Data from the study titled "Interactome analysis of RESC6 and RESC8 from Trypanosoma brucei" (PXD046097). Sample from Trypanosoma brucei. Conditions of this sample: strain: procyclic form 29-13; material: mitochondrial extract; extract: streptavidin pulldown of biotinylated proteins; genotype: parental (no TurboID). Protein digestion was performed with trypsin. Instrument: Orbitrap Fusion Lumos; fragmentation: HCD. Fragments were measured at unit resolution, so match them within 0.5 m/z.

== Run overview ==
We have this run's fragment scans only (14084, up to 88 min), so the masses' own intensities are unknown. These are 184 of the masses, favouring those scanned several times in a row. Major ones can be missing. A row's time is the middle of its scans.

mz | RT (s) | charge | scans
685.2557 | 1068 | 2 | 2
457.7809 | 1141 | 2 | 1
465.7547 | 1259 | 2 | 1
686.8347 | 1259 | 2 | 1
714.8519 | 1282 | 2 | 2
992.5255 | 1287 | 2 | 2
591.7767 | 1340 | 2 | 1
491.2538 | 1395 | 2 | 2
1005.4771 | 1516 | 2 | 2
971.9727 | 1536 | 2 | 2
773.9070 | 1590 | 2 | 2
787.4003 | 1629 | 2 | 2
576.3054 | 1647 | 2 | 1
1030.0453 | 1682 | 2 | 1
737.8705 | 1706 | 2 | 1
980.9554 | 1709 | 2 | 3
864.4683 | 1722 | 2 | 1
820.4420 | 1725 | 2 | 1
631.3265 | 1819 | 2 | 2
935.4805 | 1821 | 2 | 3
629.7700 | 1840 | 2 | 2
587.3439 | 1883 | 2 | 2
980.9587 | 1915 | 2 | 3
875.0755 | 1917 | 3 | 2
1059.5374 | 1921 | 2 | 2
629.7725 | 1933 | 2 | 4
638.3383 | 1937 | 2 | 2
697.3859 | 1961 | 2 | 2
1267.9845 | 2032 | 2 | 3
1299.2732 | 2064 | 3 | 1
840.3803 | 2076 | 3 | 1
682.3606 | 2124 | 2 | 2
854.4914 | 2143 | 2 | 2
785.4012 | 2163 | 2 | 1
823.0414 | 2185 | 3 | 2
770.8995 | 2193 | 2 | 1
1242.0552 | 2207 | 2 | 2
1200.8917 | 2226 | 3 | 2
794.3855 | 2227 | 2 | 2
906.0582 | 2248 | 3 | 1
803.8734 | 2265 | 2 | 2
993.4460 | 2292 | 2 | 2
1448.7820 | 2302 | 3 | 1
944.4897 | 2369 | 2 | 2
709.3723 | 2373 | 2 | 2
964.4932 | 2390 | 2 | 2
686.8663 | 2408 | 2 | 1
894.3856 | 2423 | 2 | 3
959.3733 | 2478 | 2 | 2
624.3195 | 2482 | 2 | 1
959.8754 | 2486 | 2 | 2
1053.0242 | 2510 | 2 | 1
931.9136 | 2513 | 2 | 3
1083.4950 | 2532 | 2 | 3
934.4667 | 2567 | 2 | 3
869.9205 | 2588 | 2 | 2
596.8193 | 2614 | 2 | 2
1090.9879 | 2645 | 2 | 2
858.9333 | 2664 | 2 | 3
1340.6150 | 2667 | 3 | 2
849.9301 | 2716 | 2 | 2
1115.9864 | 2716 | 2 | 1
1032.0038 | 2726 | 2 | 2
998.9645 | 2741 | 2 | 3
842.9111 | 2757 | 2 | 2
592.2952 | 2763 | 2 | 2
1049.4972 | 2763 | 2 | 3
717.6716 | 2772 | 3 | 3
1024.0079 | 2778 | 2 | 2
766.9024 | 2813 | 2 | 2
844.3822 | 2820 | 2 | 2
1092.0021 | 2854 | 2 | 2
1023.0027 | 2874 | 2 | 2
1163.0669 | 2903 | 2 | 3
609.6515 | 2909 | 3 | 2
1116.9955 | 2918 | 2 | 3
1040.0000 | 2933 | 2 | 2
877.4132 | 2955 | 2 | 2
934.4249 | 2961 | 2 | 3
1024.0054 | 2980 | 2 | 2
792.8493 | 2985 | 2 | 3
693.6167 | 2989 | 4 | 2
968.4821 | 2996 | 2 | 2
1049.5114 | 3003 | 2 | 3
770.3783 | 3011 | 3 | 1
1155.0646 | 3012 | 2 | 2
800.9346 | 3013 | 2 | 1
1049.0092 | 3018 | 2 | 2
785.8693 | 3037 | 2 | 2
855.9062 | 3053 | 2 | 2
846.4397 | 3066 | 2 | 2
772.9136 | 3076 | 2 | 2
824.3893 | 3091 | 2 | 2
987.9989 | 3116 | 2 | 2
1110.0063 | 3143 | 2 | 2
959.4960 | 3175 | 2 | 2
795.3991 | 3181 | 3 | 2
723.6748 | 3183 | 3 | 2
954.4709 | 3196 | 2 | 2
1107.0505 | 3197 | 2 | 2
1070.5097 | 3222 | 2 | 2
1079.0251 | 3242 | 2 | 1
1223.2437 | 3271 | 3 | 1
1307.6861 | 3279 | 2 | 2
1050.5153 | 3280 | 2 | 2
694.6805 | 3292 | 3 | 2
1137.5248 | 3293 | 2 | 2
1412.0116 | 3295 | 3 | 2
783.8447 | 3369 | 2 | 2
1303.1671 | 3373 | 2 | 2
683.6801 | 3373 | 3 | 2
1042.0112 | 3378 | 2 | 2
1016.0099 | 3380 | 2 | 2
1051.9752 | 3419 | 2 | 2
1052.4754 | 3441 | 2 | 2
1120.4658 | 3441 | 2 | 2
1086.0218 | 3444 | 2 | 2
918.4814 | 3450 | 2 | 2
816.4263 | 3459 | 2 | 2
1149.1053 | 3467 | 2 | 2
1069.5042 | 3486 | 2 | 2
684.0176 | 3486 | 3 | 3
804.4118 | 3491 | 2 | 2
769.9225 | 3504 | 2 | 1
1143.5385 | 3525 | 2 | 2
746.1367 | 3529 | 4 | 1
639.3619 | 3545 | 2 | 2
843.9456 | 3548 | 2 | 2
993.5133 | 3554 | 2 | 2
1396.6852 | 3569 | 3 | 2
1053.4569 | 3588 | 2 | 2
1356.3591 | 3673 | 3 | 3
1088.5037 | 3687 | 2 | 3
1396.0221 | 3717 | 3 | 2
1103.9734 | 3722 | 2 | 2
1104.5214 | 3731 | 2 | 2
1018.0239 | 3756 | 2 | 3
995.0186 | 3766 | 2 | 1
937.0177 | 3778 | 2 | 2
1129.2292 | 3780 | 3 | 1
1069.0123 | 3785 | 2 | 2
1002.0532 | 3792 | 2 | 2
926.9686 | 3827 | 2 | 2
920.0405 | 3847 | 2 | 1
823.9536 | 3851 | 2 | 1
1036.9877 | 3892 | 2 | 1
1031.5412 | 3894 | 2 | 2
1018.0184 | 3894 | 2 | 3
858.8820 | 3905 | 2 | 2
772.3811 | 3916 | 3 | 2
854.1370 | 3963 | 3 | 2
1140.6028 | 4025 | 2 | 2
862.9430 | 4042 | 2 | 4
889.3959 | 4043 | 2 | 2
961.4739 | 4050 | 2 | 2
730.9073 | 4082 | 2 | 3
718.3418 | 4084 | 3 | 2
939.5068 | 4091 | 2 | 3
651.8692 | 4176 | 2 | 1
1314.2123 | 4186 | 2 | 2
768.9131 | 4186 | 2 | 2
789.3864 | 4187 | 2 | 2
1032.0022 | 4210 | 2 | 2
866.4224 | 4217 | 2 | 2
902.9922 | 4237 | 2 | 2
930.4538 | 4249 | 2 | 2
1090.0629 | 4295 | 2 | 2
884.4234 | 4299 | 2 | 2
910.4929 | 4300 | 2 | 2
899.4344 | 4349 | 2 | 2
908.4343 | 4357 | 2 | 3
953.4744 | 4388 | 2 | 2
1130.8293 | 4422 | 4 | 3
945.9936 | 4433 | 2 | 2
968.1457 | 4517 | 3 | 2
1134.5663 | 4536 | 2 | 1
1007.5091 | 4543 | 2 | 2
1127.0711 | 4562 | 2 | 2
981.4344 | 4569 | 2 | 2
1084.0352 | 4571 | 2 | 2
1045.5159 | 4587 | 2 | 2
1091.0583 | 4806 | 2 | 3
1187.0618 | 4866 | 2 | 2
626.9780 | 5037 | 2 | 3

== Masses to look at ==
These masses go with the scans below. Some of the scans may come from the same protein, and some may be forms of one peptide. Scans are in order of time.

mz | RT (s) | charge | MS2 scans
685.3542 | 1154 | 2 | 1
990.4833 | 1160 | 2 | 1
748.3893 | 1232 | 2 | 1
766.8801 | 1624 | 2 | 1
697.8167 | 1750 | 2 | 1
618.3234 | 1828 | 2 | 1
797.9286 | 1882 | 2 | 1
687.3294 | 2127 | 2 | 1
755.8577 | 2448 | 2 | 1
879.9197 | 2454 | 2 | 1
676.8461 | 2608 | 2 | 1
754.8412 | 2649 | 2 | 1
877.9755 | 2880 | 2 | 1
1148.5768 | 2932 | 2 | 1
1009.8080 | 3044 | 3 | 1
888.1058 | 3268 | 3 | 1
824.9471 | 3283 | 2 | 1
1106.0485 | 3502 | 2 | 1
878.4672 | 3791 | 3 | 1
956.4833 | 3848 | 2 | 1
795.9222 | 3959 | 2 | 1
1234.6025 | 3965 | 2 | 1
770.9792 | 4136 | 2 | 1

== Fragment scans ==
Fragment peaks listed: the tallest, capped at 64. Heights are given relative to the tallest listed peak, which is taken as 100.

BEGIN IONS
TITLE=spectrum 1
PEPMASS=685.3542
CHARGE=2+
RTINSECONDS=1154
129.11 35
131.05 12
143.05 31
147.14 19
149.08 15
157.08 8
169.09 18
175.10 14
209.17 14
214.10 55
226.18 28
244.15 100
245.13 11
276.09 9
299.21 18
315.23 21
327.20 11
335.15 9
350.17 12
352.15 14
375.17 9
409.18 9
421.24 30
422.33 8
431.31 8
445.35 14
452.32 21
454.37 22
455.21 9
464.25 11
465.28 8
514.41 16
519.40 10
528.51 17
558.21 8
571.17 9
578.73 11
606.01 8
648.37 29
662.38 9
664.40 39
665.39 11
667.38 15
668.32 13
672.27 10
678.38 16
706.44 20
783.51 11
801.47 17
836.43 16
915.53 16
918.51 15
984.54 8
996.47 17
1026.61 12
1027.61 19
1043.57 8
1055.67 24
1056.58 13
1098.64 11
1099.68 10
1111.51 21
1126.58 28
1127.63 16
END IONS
Labelled peaks: 129.11 (y1-18), 143.05 (b2), 147.14 (y1), 214.10 (b3), 226.18 (y2-18), 244.15 (y2), 299.21 (a4), 315.23 (y3), 327.20 (b4), 452.32 (y4), 664.40 (y6), 665.39 (y6 isotope), 678.38 (a7), 706.44 (b7), 801.47 (y7), 915.53 (y8), 918.51 (b9), 1043.57 (y9), 1055.67 (b10), 1056.58 (b10 isotope), 1126.58 (b11), 1127.63 (b11 isotope)
Top hit: AAALQNHPDHAPK
Certainty: very strong, 99%

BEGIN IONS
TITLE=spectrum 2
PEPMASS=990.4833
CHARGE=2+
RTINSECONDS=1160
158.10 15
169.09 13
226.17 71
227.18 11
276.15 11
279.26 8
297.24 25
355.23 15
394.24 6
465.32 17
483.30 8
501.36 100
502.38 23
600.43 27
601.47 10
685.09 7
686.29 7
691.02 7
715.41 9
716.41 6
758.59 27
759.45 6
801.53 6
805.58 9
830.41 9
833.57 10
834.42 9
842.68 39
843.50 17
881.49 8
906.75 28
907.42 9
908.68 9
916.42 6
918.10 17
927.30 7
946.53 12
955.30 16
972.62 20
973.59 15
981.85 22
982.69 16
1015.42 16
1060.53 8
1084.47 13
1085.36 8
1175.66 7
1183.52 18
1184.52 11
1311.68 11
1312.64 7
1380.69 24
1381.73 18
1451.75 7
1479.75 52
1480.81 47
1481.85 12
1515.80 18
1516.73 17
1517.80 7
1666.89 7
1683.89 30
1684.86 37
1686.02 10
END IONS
Labelled peaks: 169.09 (b2), 276.15 (y2), 279.26 (b3-18), 297.24 (b3), 394.24 (b4), 465.32 (b5), 483.30 (y4-18), 501.36 (y4), 502.38 (y4 isotope), 600.43 (y5), 601.47 (y5 isotope), 691.02 (b13(2+)), 715.41 (y6), 758.59 (y13(2+)), 805.58 (b8), 830.41 (y7), 833.57 (y15-18(2+)), 842.68 (y15(2+)), 906.75 (y16(2+)), 955.30 (y17(2+)), 981.85 (parent-18(2+)), 1060.53 (y9), 1175.66 (y10), 1380.69 (b13), 1381.73 (b13 isotope), 1451.75 (a14), 1479.75 (b14), 1480.81 (b14 isotope), 1515.80 (y13), 1516.73 (y13 isotope), 1666.89 (y15-17), 1683.89 (y15), 1684.86 (y15 isotope)
Top hit: APKPAPKDDDDDDVPKEK
Certainty: very strong, 99%

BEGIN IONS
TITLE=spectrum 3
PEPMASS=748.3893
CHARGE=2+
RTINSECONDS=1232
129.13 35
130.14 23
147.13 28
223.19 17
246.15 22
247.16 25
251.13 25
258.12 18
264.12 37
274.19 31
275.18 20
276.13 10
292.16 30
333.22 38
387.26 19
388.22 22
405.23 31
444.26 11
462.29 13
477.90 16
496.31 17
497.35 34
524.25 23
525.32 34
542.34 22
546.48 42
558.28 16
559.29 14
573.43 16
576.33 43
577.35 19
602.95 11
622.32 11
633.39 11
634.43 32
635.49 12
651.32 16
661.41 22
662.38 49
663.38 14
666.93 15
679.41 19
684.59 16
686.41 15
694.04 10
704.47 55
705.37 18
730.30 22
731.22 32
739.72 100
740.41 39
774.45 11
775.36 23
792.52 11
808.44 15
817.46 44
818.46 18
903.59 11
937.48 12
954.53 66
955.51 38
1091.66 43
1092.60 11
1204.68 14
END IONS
Labelled peaks: 129.13 (y1-18), 147.13 (y1), 264.12 (a2), 274.19 (b2-18), 292.16 (b2), 333.22 (y3), 387.26 (b3-18), 388.22 (b3-17), 405.23 (b3), 444.26 (y4-18), 462.29 (y4), 477.90 (y8(2+)), 524.25 (b4-18), 525.32 (b4-17), 542.34 (b4), 546.48 (y9(2+)), 558.28 (y5-18), 576.33 (y5), 577.35 (y5 isotope), 602.95 (y10(2+)), 651.32 (a5), 661.41 (b5-18), 662.38 (b5-17), 663.38 (b5-17 isotope), 679.41 (b5), 684.59 (y11(2+)), 686.41 (y6-18), 704.47 (y6), 705.37 (y6 isotope), 739.72 (parent-18(2+)), 774.45 (b6-18), 775.36 (b6-17), 792.52 (b6), 817.46 (y7), 818.46 (y7 isotope), 903.59 (b7-17), 937.48 (y8-17), 954.53 (y8), 955.51 (y8 isotope), 1091.66 (y9), 1092.60 (y9 isotope), 1204.68 (y10)
Top hit: QYLHHIKNEGEK
Certainty: very strong, 99%

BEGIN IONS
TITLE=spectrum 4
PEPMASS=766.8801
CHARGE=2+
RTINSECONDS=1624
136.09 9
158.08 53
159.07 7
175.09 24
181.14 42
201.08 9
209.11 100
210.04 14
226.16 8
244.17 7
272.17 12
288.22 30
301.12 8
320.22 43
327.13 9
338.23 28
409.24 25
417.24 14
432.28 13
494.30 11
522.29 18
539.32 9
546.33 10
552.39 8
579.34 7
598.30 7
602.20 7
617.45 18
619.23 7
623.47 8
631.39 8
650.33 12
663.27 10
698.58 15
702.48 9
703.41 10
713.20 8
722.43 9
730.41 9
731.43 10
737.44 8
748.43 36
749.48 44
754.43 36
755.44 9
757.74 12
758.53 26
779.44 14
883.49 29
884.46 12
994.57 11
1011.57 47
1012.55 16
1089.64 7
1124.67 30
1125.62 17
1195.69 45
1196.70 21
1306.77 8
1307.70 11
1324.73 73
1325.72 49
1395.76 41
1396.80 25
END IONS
Labelled peaks: 175.09 (y1), 181.14 (a2), 209.11 (b2), 288.22 (y2), 320.22 (b3-18), 338.23 (b3), 409.24 (b4), 417.24 (y3), 494.30 (a5), 522.29 (b5), 546.33 (y4), 598.30 (y10(2+)), 617.45 (y5), 623.47 (b11(2+)), 650.33 (b6), 698.58 (y12(2+)), 737.44 (y6-17), 754.43 (y6), 755.44 (y6 isotope), 757.74 (parent-18(2+)), 779.44 (b7), 883.49 (y7), 884.46 (y7 isotope), 994.57 (y8-17), 1011.57 (y8), 1012.55 (y8 isotope), 1124.67 (y9), 1125.62 (y9 isotope), 1195.69 (y10), 1196.70 (y10 isotope), 1306.77 (y11-18), 1307.70 (y11-17), 1324.73 (y11), 1325.72 (y11 isotope), 1395.76 (y12), 1396.80 (y12 isotope)
Top hit: HAEALQEHAEELR
Certainty: very strong, 99%

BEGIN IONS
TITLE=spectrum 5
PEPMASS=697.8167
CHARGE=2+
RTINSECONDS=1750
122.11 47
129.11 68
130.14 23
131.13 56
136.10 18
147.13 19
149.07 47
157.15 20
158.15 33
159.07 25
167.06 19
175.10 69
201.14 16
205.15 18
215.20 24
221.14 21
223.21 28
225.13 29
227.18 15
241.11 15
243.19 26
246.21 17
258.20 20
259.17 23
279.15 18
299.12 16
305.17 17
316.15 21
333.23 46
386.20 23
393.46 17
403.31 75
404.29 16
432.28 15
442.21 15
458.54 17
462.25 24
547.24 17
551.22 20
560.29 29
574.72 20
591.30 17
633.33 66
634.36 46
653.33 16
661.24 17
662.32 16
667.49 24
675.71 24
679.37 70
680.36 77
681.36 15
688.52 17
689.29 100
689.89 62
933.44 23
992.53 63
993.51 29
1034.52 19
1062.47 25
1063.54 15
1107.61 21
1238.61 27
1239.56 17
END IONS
Labelled peaks: 129.11 (a1), 157.15 (y1-18), 158.15 (y1-17), 175.10 (y1), 215.20 (y2-17), 333.23 (y3), 386.20 (b3-17), 403.31 (b3), 404.29 (b3 isotope), 462.25 (y4), 591.30 (y5), 933.44 (b7), 992.53 (y8), 993.51 (y8 isotope), 1034.52 (a8), 1062.47 (b8), 1063.54 (b8 isotope), 1107.61 (y9), 1238.61 (y10), 1239.56 (y10 isotope)
Top hit: RMDWNTEETGR
Certainty: very strong, 99%

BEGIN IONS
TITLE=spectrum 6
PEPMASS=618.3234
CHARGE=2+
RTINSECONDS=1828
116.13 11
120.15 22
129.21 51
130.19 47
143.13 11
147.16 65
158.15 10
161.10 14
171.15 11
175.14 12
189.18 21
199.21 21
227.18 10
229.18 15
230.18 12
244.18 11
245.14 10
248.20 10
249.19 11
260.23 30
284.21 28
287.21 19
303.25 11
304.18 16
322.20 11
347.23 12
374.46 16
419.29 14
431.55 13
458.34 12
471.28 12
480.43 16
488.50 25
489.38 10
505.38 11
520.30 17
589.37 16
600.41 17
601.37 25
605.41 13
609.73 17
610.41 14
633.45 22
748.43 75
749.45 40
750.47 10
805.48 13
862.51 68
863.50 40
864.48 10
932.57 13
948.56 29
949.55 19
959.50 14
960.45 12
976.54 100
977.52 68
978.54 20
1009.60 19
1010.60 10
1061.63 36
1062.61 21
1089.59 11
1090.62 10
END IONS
Labelled peaks: 129.21 (y1-18), 147.16 (y1), 260.23 (y2), 287.21 (b2-17), 304.18 (b2), 374.46 (y3), 419.29 (b3), 488.50 (y4), 489.38 (y4 isotope), 520.30 (b4), 605.41 (a5), 633.45 (b5), 748.43 (b6), 749.45 (b6 isotope), 862.51 (b7), 863.50 (b7 isotope), 932.57 (y8), 948.56 (a8), 959.50 (b8-17), 976.54 (b8), 977.52 (b8 isotope), 1089.59 (b9)
Top hit: FRDTIDNNLK
Certainty: very strong, 99%

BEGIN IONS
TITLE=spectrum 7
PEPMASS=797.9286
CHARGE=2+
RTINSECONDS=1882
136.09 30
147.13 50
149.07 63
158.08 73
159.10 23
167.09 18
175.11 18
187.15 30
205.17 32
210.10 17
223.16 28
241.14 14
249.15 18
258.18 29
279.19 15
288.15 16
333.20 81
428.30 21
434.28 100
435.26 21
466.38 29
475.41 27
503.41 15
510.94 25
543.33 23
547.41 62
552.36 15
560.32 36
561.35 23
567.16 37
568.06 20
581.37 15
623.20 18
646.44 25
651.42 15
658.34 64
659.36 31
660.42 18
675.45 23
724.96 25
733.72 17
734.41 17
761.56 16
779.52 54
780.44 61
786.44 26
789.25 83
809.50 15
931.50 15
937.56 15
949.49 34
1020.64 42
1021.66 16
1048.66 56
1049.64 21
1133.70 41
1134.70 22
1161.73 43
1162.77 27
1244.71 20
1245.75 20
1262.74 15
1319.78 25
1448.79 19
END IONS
Labelled peaks: 136.09 (Imm-Y), 147.13 (y1), 159.10 (b2), 258.18 (y2-18), 333.20 (y3), 428.30 (b4), 434.28 (y4), 435.26 (y4 isotope), 475.41 (b8(2+)), 543.33 (b5), 547.41 (y5), 581.37 (b10(2+)), 646.44 (y6), 658.34 (b6), 659.36 (b6 isotope), 724.96 (b13(2+)), 786.44 (b7), 789.25 (parent-18(2+)), 809.50 (y7), 931.50 (b8-18), 937.56 (y8), 949.49 (b8), 1048.66 (b9), 1049.64 (b9 isotope), 1161.73 (b10), 1162.77 (b10 isotope), 1244.71 (b11-18), 1245.75 (b11-17), 1262.74 (b11), 1319.78 (b12), 1448.79 (b13)
Top hit: ASLRDDKYVLTGEK
Certainty: very strong, 99%

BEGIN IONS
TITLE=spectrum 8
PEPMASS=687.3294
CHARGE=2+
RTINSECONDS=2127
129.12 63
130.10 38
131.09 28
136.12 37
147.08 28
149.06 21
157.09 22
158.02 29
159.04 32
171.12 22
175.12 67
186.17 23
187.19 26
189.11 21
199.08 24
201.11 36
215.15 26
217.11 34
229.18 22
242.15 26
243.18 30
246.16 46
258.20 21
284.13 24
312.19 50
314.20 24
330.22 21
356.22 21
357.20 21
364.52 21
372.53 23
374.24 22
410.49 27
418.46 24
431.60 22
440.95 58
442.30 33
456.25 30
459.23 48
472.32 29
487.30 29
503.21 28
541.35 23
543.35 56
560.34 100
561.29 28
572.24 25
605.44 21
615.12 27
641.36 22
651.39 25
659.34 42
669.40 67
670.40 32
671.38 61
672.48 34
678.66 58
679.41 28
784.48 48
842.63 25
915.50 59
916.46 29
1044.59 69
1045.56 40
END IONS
Labelled peaks: 157.09 (y1-18), 175.12 (y1), 189.11 (a2), 199.08 (b2-18), 217.11 (b2), 312.19 (y2), 330.22 (b3), 456.25 (y4), 459.23 (b4), 543.35 (y5), 572.24 (b5-18), 671.38 (y6), 672.48 (y6 isotope), 678.66 (parent-18(2+)), 784.48 (y7), 915.50 (y8), 916.46 (y8 isotope), 1044.59 (y9), 1045.56 (y9 isotope)
Top hit: DTIEMLQSGSHR
Certainty: very strong, 99%

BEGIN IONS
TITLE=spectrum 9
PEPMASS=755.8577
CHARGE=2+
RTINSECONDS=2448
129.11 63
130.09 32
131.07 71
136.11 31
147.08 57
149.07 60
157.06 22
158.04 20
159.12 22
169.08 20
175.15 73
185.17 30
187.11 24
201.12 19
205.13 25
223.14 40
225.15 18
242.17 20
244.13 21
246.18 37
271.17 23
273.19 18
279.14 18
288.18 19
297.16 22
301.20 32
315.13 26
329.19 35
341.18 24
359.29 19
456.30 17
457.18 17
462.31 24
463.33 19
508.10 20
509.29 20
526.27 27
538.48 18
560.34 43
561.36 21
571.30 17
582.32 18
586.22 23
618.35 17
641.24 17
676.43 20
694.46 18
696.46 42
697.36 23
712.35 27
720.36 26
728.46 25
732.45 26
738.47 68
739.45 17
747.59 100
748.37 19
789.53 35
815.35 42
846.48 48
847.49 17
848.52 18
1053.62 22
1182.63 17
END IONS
Labelled peaks: 129.11 (a1), 157.06 (y1-18), 175.15 (y1), 271.17 (y2-17), 288.18 (y2), 301.20 (a3), 329.19 (b3), 582.32 (y4), 586.22 (b5), 696.46 (y5), 697.36 (y5 isotope), 815.35 (b7), 1053.62 (y8), 1182.63 (y9)
Top hit: RGDEQNDNFFIR
Certainty: very strong, 99%

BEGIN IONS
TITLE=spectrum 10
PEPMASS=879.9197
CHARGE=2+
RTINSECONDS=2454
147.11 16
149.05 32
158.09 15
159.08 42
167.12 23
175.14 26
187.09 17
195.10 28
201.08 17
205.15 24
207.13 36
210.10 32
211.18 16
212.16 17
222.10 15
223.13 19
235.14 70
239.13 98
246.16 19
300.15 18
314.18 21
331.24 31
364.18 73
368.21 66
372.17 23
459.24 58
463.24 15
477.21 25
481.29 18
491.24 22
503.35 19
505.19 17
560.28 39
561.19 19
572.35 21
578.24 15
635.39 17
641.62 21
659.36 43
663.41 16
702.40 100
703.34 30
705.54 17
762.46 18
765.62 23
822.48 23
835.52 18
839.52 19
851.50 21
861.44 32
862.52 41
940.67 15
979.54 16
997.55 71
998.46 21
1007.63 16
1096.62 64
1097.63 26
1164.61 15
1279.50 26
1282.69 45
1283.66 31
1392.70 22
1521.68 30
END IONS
Labelled peaks: 147.11 (y1), 159.08 (Imm-W), 207.13 (a2), 235.14 (b2), 314.18 (y3-17), 331.24 (y3), 364.18 (b3), 459.24 (b4-18), 477.21 (b4), 491.24 (y4), 635.39 (a5), 663.41 (b5), 702.40 (y6), 703.34 (y6 isotope), 762.46 (b6), 822.48 (y7-17), 839.52 (y7), 979.54 (y9-18), 997.55 (y9), 998.46 (y9 isotope), 1096.62 (y10), 1097.63 (y10 isotope), 1282.69 (y11), 1283.66 (y11 isotope)
Top hit: YAELWVGTHPNC(cam)PSK
Certainty: very strong, 99%

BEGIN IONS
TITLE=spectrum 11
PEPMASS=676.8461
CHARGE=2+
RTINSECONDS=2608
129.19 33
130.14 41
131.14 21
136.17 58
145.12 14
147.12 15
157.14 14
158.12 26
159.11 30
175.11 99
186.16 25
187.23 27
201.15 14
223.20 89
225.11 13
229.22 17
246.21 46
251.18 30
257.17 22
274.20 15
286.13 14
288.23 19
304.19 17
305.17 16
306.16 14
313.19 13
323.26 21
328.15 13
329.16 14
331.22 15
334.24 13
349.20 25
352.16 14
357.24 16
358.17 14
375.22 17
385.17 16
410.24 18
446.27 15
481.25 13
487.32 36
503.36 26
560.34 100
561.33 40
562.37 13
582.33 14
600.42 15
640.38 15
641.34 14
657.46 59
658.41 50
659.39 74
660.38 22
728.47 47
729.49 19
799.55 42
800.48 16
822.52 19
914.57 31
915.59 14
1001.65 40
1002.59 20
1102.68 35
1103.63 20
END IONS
Labelled peaks: 136.17 (Imm-Y), 157.14 (y1-18), 158.12 (y1-17), 175.11 (y1), 223.20 (a2), 251.18 (b2), 288.23 (y2), 334.24 (b3-18), 352.16 (b3), 487.32 (y4), 600.42 (y5), 657.46 (y6), 728.47 (y7), 729.49 (y7 isotope), 799.55 (y8), 800.48 (y8 isotope), 914.57 (y9), 915.59 (y9 isotope), 1001.65 (y10), 1002.59 (y10 isotope), 1102.68 (y11), 1103.63 (y11 isotope)
Top hit: SYTSDAAGIAQLR
Certainty: very strong, 99%

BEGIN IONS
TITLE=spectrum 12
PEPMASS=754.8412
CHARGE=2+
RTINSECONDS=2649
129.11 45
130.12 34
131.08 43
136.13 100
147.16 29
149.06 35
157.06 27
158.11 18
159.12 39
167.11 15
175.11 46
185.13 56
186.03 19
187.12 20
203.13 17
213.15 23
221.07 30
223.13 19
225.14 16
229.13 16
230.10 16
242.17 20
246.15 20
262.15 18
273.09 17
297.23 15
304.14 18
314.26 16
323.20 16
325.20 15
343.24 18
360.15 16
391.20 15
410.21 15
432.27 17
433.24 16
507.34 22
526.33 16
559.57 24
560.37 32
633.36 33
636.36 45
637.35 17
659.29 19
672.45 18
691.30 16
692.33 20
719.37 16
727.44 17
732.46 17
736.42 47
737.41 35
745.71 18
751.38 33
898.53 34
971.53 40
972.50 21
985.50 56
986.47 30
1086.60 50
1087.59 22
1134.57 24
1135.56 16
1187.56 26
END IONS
Labelled peaks: 157.06 (y1-18), 175.11 (y1), 203.13 (b2-18), 221.07 (b2), 229.13 (y2-17), 246.15 (y2), 304.14 (b3-18), 343.24 (y3-17), 360.15 (y3), 507.34 (y4), 636.36 (y5), 637.35 (y5 isotope), 751.38 (y6), 898.53 (y7), 985.50 (y8), 986.47 (y8 isotope), 1086.60 (y9), 1087.59 (y9 isotope), 1187.56 (y10)
Top hit: YGTTTSFDEFNAR
Certainty: very strong, 99%

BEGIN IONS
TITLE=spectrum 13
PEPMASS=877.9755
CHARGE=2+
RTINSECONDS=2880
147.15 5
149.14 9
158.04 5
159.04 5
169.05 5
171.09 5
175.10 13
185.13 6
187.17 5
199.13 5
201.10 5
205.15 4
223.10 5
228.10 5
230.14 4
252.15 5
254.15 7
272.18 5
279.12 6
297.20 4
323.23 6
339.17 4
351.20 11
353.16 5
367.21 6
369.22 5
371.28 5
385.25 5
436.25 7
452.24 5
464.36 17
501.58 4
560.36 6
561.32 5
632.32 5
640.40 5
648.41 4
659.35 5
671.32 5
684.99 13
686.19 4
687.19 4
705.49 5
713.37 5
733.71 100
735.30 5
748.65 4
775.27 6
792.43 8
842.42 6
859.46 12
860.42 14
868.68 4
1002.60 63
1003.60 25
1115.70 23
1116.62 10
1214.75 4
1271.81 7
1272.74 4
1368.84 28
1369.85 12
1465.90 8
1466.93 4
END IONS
Labelled peaks: 171.09 (b2-18), 175.10 (y1), 272.18 (b3-18), 369.22 (b4-18), 385.25 (y3-18), 640.40 (b7), 648.41 (y6), 684.99 (y14(2+)), 705.49 (y7), 733.71 (y15(2+)), 792.43 (y8), 1002.60 (y10), 1003.60 (y10 isotope), 1115.70 (y11), 1116.62 (y11 isotope), 1214.75 (y12), 1271.81 (y13), 1272.74 (y13 isotope), 1368.84 (y14), 1369.85 (y14 isotope), 1465.90 (y15), 1466.93 (y15 isotope)
Top hit: TSTPPGVLPISGSASVER
Certainty: very strong, 99%

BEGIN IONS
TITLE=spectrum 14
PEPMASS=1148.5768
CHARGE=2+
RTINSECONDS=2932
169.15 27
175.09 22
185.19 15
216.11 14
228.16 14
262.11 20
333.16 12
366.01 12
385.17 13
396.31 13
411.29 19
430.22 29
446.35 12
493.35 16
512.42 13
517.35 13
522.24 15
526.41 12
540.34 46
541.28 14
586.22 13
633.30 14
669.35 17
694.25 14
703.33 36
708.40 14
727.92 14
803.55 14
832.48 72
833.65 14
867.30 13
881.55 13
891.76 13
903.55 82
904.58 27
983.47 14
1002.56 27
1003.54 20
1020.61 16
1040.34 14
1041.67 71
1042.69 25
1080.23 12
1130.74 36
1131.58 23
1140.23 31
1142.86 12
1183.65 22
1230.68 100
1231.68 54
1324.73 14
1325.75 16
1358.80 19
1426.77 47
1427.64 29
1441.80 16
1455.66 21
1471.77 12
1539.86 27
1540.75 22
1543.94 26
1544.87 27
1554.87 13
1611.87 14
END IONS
Labelled peaks: 175.09 (y1), 333.16 (y3), 430.22 (y4), 517.35 (y5), 703.33 (y6), 1230.68 (y11), 1231.68 (y11 isotope), 1358.80 (y12)
Top hit: ISQYNFGQKPLTESWSPTGR
Certainty: strong, 90%

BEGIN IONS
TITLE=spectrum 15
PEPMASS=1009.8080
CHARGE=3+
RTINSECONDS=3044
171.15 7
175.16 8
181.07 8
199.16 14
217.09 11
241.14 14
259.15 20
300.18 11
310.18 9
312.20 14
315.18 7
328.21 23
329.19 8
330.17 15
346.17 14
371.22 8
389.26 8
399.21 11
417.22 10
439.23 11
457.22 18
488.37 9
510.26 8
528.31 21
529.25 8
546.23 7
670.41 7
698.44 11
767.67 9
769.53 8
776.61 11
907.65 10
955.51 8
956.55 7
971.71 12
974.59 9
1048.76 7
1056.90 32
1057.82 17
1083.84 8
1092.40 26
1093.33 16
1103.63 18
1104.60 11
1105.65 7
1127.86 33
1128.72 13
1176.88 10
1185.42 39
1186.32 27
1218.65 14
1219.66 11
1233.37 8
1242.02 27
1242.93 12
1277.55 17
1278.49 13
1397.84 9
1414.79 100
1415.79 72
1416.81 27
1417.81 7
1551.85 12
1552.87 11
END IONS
Labelled peaks: 175.16 (y1), 199.16 (b2-18), 217.09 (b2), 259.15 (y2-17), 328.21 (b3-18), 346.17 (b3), 371.22 (y3-18), 389.26 (y3), 457.22 (b4-18), 488.37 (y4), 528.31 (b5-18), 529.25 (b5-18 isotope), 546.23 (b5), 767.67 (y13-18(2+)), 776.61 (y13(2+)), 955.51 (b10-18), 971.71 (y16(2+)), 974.59 (y8), 1056.90 (y18(2+)), 1092.40 (y19(2+)), 1103.63 (y9), 1104.60 (y9 isotope), 1127.86 (y20(2+)), 1185.42 (y21(2+)), 1218.65 (y10), 1219.66 (y10 isotope), 1242.02 (y22(2+)), 1277.55 (y23(2+)), 1414.79 (y12), 1415.79 (y12 isotope), 1551.85 (y13), 1552.87 (y13 isotope)
Top hit: ESEEALDAAGIEFNHPVDENNEEVLTR
Certainty: very strong, 99%

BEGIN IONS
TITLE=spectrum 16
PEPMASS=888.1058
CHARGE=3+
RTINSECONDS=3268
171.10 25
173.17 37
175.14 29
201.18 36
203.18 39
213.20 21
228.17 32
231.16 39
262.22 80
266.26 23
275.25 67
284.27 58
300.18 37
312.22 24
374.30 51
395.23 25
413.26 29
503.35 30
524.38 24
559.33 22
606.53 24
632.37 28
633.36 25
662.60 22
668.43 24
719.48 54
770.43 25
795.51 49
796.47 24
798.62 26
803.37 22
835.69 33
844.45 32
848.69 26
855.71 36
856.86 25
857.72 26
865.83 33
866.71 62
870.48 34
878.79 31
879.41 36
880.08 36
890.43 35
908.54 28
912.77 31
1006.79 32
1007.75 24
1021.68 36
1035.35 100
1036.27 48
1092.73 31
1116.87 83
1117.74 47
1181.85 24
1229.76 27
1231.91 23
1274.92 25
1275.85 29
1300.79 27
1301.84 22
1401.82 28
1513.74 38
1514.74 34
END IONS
Labelled peaks: 173.17 (a2), 201.18 (b2), 275.25 (y3), 284.27 (b3-18), 374.30 (y4), 413.26 (b4-18), 503.35 (y5), 524.38 (b15(3+)), 632.37 (y6), 795.51 (y7), 796.47 (y7 isotope), 798.62 (y15(2+)), 908.54 (y8), 912.77 (y17(2+)), 1006.79 (y19(2+)), 1021.68 (y9), 1035.35 (y20(2+)), 1092.73 (y10), 1116.87 (y21(2+)), 1229.76 (y11), 1231.91 (y23(2+)), 1300.79 (y12), 1301.84 (y12 isotope), 1401.82 (y13)
Top hit: ISTEYGGMDLGHTAHALIYEEVGAK
Certainty: very strong, 99%

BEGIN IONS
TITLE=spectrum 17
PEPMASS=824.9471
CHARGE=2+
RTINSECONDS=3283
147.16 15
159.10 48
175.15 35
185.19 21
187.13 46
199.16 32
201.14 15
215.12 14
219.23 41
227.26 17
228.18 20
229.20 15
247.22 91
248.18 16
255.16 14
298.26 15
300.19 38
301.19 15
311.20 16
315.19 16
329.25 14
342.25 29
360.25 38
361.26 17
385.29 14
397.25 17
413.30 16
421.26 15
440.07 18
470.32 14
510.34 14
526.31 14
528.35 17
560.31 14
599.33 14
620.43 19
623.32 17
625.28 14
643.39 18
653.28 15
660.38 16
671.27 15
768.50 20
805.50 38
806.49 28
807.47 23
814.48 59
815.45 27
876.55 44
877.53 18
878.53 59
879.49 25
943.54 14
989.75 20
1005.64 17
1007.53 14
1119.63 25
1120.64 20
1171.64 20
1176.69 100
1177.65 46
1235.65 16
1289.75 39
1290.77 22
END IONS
Labelled peaks: 175.15 (y1), 219.23 (a2), 247.22 (b2), 342.25 (b3-18), 360.25 (b3), 421.26 (y3), 560.31 (y10(2+)), 620.43 (y5), 805.50 (y7), 876.55 (y8), 877.53 (y8 isotope), 1005.64 (y9), 1119.63 (y10), 1120.64 (y10 isotope), 1176.69 (y11), 1177.65 (y11 isotope), 1289.75 (y12), 1290.77 (y12 isotope)
Top hit: VFLIGNEAGQAQFVR
Certainty: very strong, 99%

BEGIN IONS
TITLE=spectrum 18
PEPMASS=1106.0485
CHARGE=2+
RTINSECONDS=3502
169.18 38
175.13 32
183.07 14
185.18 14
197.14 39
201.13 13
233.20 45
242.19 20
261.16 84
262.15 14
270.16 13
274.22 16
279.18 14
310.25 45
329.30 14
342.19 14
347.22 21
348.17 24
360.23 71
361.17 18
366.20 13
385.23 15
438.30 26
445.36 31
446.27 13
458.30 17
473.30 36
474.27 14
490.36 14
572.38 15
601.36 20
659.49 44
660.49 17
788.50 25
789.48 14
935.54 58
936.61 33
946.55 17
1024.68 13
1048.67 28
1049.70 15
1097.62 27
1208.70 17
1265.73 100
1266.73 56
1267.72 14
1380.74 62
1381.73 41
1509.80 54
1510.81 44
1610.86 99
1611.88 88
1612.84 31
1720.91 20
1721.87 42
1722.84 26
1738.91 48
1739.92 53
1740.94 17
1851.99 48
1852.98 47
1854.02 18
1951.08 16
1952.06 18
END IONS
Labelled peaks: 175.13 (y1), 233.20 (a2), 261.16 (b2), 274.22 (y2), 342.19 (b3-18), 360.23 (b3), 361.17 (b3 isotope), 445.36 (a4), 458.30 (y4), 473.30 (b4), 474.27 (b4 isotope), 572.38 (y5), 601.36 (b5), 659.49 (y6), 660.49 (y6 isotope), 788.50 (y7), 789.48 (y7 isotope), 935.54 (y8), 936.61 (y8 isotope), 946.55 (b8), 1024.68 (y18(2+)), 1048.67 (y9), 1049.70 (y9 isotope), 1208.70 (y10), 1265.73 (y11), 1266.73 (y11 isotope), 1380.74 (y12), 1381.73 (y12 isotope), 1509.80 (y13), 1510.81 (y13 isotope), 1610.86 (y14), 1611.88 (y14 isotope), 1720.91 (y15-18), 1721.87 (y15-17), 1722.84 (y15-17 isotope), 1738.91 (y15), 1739.92 (y15 isotope), 1851.99 (y16), 1852.98 (y16 isotope), 1951.08 (y17), 1952.06 (y17 isotope)
Top hit: YPVLQTEDGC(cam)IFESNAIVR
Certainty: very strong, 99%

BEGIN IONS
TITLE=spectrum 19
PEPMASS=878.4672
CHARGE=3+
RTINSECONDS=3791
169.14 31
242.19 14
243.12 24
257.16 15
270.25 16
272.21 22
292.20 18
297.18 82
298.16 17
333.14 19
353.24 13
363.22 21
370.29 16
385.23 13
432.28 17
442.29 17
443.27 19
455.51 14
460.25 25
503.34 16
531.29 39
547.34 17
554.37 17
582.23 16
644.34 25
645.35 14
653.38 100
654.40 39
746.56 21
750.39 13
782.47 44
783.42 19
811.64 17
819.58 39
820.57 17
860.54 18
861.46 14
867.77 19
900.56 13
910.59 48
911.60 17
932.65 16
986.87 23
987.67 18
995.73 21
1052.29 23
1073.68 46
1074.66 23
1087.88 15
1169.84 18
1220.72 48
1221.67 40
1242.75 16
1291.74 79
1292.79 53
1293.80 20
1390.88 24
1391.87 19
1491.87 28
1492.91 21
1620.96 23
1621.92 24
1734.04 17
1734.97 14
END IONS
Labelled peaks: 169.14 (b2), 272.21 (y2), 297.18 (b3), 432.28 (a4), 442.29 (b4-18), 443.27 (y4), 460.25 (b4), 503.34 (a5), 531.29 (b5), 644.34 (b6), 653.38 (y6), 654.40 (y6 isotope), 746.56 (y13(2+)), 782.47 (y7), 783.42 (y7 isotope), 867.77 (y15(2+)), 900.56 (b8), 910.59 (y8), 911.60 (y8 isotope), 995.73 (y17(2+)), 1052.29 (y18(2+)), 1073.68 (y9), 1074.66 (y9 isotope), 1087.88 (y19(2+)), 1220.72 (y10), 1221.67 (y10 isotope), 1291.74 (y11), 1292.79 (y11 isotope), 1390.88 (y12), 1391.87 (y12 isotope), 1491.87 (y13), 1492.91 (y13 isotope), 1620.96 (y14), 1621.92 (y14 isotope), 1734.04 (y15), 1734.97 (y15 isotope)
Top hit: PAQYAIQQLETVAFYKEPLGNPR
Certainty: very strong, 99%

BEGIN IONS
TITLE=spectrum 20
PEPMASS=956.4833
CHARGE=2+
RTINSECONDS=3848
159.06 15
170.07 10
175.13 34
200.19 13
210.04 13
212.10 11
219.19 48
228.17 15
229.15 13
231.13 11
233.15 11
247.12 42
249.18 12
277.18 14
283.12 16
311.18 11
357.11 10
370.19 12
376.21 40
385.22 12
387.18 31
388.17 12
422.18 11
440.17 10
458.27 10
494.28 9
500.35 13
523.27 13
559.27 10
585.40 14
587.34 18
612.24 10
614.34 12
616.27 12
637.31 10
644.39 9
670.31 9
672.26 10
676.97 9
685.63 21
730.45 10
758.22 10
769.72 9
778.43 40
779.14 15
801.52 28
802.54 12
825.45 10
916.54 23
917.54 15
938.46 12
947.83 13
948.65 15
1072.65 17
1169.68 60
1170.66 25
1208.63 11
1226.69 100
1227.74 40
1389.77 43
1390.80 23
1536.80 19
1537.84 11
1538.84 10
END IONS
Labelled peaks: 175.13 (y1), 219.19 (a2), 247.12 (b2), 370.19 (y3-17), 376.21 (b3), 387.18 (y3), 500.35 (y4), 523.27 (b4), 585.40 (y11(2+)), 587.34 (y5), 801.52 (y7), 802.54 (y7 isotope), 916.54 (y8), 917.54 (y8 isotope), 1072.65 (y10), 1169.68 (y11), 1170.66 (y11 isotope), 1208.63 (y12-18), 1226.69 (y12), 1227.74 (y12 isotope), 1389.77 (y13), 1390.80 (y13 isotope), 1536.80 (y14), 1537.84 (y14 isotope)
Top hit: FVEFYGPGVDTLSLPDR
Certainty: very strong, 99%

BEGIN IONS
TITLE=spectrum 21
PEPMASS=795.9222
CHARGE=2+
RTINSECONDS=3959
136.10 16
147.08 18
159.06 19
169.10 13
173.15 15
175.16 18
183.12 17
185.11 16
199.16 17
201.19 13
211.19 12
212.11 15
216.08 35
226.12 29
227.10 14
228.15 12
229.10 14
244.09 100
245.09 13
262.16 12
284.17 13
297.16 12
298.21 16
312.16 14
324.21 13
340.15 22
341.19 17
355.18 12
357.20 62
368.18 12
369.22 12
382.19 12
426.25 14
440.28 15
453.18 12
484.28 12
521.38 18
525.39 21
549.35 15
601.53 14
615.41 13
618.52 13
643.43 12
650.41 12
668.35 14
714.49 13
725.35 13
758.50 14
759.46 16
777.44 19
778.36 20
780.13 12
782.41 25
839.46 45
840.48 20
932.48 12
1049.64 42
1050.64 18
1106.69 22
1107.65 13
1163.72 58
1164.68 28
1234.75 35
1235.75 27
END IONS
Labelled peaks: 147.08 (y1), 216.08 (a2), 226.12 (b2-18), 244.09 (b2), 340.15 (b3-17), 357.20 (b3), 521.38 (y4), 525.39 (y10(2+) or b6-17), 650.41 (y5-18), 668.35 (y5), 725.35 (y6), 782.41 (y7), 839.46 (y8), 840.48 (y8 isotope), 1049.64 (y10), 1050.64 (y10 isotope), 1106.69 (y11), 1107.65 (y11 isotope), 1163.72 (y12), 1164.68 (y12 isotope), 1234.75 (y13), 1235.75 (y13 isotope)
Top hit: NELAGGPLGGGFNFLK
Certainty: very strong, 99%

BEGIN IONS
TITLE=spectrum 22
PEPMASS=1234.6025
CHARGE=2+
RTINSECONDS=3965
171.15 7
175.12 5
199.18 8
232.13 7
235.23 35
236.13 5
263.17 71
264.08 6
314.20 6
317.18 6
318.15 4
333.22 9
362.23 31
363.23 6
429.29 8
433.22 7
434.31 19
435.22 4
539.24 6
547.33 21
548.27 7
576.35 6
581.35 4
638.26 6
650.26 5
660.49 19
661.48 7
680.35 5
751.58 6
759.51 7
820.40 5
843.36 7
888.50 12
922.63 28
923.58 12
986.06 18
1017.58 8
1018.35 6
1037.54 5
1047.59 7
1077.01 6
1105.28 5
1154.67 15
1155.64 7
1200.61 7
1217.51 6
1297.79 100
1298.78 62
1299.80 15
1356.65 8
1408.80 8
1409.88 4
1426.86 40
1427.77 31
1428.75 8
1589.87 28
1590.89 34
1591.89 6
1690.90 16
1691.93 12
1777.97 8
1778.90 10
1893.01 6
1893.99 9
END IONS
Labelled peaks: 175.12 (y1), 232.13 (y2), 235.23 (a2), 263.17 (b2), 333.22 (y3), 362.23 (b3), 363.23 (b3 isotope), 433.22 (a4), 434.31 (y4), 435.22 (y4 isotope), 547.33 (y5), 548.27 (y5 isotope), 576.35 (b5), 660.49 (y6), 661.48 (y6 isotope), 759.51 (y7), 922.63 (y8), 923.58 (y8 isotope), 1037.54 (y9), 1200.61 (y10), 1297.79 (y11), 1298.78 (y11 isotope), 1408.80 (y12-18), 1409.88 (y12-18 isotope), 1426.86 (y12), 1427.77 (y12 isotope), 1589.87 (y13), 1590.89 (y13 isotope), 1690.90 (y14), 1691.93 (y14 isotope), 1777.97 (y15), 1778.90 (y15 isotope), 1893.01 (y16), 1893.99 (a16)
Top hit: YVVVDDSTYEPYDYVILTTGR
Certainty: very strong, 99%

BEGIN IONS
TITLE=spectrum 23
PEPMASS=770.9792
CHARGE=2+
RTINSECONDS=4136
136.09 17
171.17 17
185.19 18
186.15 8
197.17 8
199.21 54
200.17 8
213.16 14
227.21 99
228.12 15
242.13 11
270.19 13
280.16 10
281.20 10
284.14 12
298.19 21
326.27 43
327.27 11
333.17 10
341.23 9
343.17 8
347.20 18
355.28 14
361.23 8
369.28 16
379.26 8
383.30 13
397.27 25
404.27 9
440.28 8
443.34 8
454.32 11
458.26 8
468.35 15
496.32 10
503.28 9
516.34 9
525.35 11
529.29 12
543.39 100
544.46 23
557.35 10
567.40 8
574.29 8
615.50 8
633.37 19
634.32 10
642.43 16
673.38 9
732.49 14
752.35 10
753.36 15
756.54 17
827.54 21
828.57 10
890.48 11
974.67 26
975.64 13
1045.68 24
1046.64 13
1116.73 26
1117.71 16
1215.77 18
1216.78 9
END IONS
Labelled peaks: 199.21 (a2), 227.21 (b2), 298.19 (a3), 326.27 (b3), 347.20 (y3), 397.27 (a4), 468.35 (a5), 496.32 (b5), 525.35 (y5-18), 543.39 (y5), 544.46 (y5 isotope), 567.40 (b6), 642.43 (y6), 756.54 (y7), 827.54 (y8), 828.57 (y8 isotope), 974.67 (y9), 975.64 (y9 isotope), 1045.68 (y10), 1046.64 (y10 isotope), 1116.73 (y11), 1117.71 (y11 isotope), 1215.77 (y12), 1216.78 (y12 isotope)
Top hit: LLVVAAFANVPVTVK
Certainty: very strong, 99%

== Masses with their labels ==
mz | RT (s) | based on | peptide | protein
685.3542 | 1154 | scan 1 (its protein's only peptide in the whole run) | AAALQNHPDHAPK | Tb07.8P12.820 (rests on one peptide)
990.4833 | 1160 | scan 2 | APKPAPKDDDDDDVPKEK | Elongation factor 1 gamma, putative (Q382L7)
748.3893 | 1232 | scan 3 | QYLHHIKNEGEK | fructose-bisphosphatase (Q38EA4)
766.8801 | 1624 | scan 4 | HAEALQEHAEELR | mannose-6-phosphate isomerase (Q381V7)
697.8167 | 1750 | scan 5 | RMDWNTEETGR | Tb07.29K4.425
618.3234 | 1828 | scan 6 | FRDTIDNNLK | Mitochondrial processing peptidase alpha subunit, putative (Q386B6)
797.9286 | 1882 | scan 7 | ASLRDDKYVLTGEK | Tb08.29O9.60
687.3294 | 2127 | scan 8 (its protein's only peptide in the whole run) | DTIEMLQSGSHR | Tb08.12O16.210 (rests on one peptide)
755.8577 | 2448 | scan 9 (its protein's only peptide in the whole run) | RGDEQNDNFFIR | Uncharacterized protein (Q38ES3) (rests on one peptide)
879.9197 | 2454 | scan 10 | YAELWVGTHPNC(cam)PSK | mannose-6-phosphate isomerase (Q381V7)
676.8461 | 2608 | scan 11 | SYTSDAAGIAQLR | Tb07.27M11.570
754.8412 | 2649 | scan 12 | YGTTTSFDEFNAR | Tb07.27M11.570
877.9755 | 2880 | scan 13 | TSTPPGVLPISGSASVER | Tb07.27M11.570
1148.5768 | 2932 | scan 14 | ISQYNFGQKPLTESWSPTGR | Mitochondrial processing peptidase alpha subunit, putative (Q386B6)
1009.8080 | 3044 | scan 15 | ESEEALDAAGIEFNHPVDENNEEVLTR | Tb03.26J7.510
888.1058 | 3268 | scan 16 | ISTEYGGMDLGHTAHALIYEEVGAK | Tb08.29O9.60
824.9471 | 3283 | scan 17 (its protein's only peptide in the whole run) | VFLIGNEAGQAQFVR | Uncharacterized protein (Q38BV0) (rests on one peptide)
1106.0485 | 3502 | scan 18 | YPVLQTEDGC(cam)IFESNAIVR | Elongation factor 1 gamma, putative (Q382L7)
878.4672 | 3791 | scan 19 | PAQYAIQQLETVAFYKEPLGNPR | Mitochondrial processing peptidase alpha subunit, putative (Q386B6)
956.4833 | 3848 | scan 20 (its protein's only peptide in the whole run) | FVEFYGPGVDTLSLPDR | Aconitate hydratase (Q388J9) (rests on one peptide)
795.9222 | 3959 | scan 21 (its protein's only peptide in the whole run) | NELAGGPLGGGFNFLK | Tb03.26J7.640 (rests on one peptide)
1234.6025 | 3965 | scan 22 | YVVVDDSTYEPYDYVILTTGR | Tb07.27M11.570
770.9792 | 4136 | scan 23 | LLVVAAFANVPVTVK | Elongation factor 1 gamma, putative (Q382L7)

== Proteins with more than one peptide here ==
- Scans 2, 18 and 23: 3 peptides of Elongation factor 1 gamma, putative (Tb11.01.4750, Q382L7). These scans cover residues 147-161, 184-202 and 357-374 of its 532 residues.
- Scans 4 and 10: 2 peptides of mannose-6-phosphate isomerase (Tb11.01.6410, Q381V7). These scans cover residues 38-52 and 196-208 of its 409 residues.
- Scans 6, 14 and 19: 3 peptides of Mitochondrial processing peptidase alpha subunit, putative (Tb11.02.1480, Q386B6). These scans cover residues 21-40, 191-200 and 207-229 of its 518 residues.
- Scans 7 and 16: 2 peptides of Acyl-CoA dehydrogenase, mitochondrial, putative (Tb08.29O9.60, Q580I1). These scans cover residues 70-94 and 155-168 of its 519 residues.
- Scans 11, 12, 13 and 22: 4 peptides of Cilia- and flagella-associated protein 61 N-terminal domain-containing protein (Tb07.27M11.570, Q57WR9). These scans cover residues 21-33, 741-761, 785-802 and 982-994 of its 1347 residues.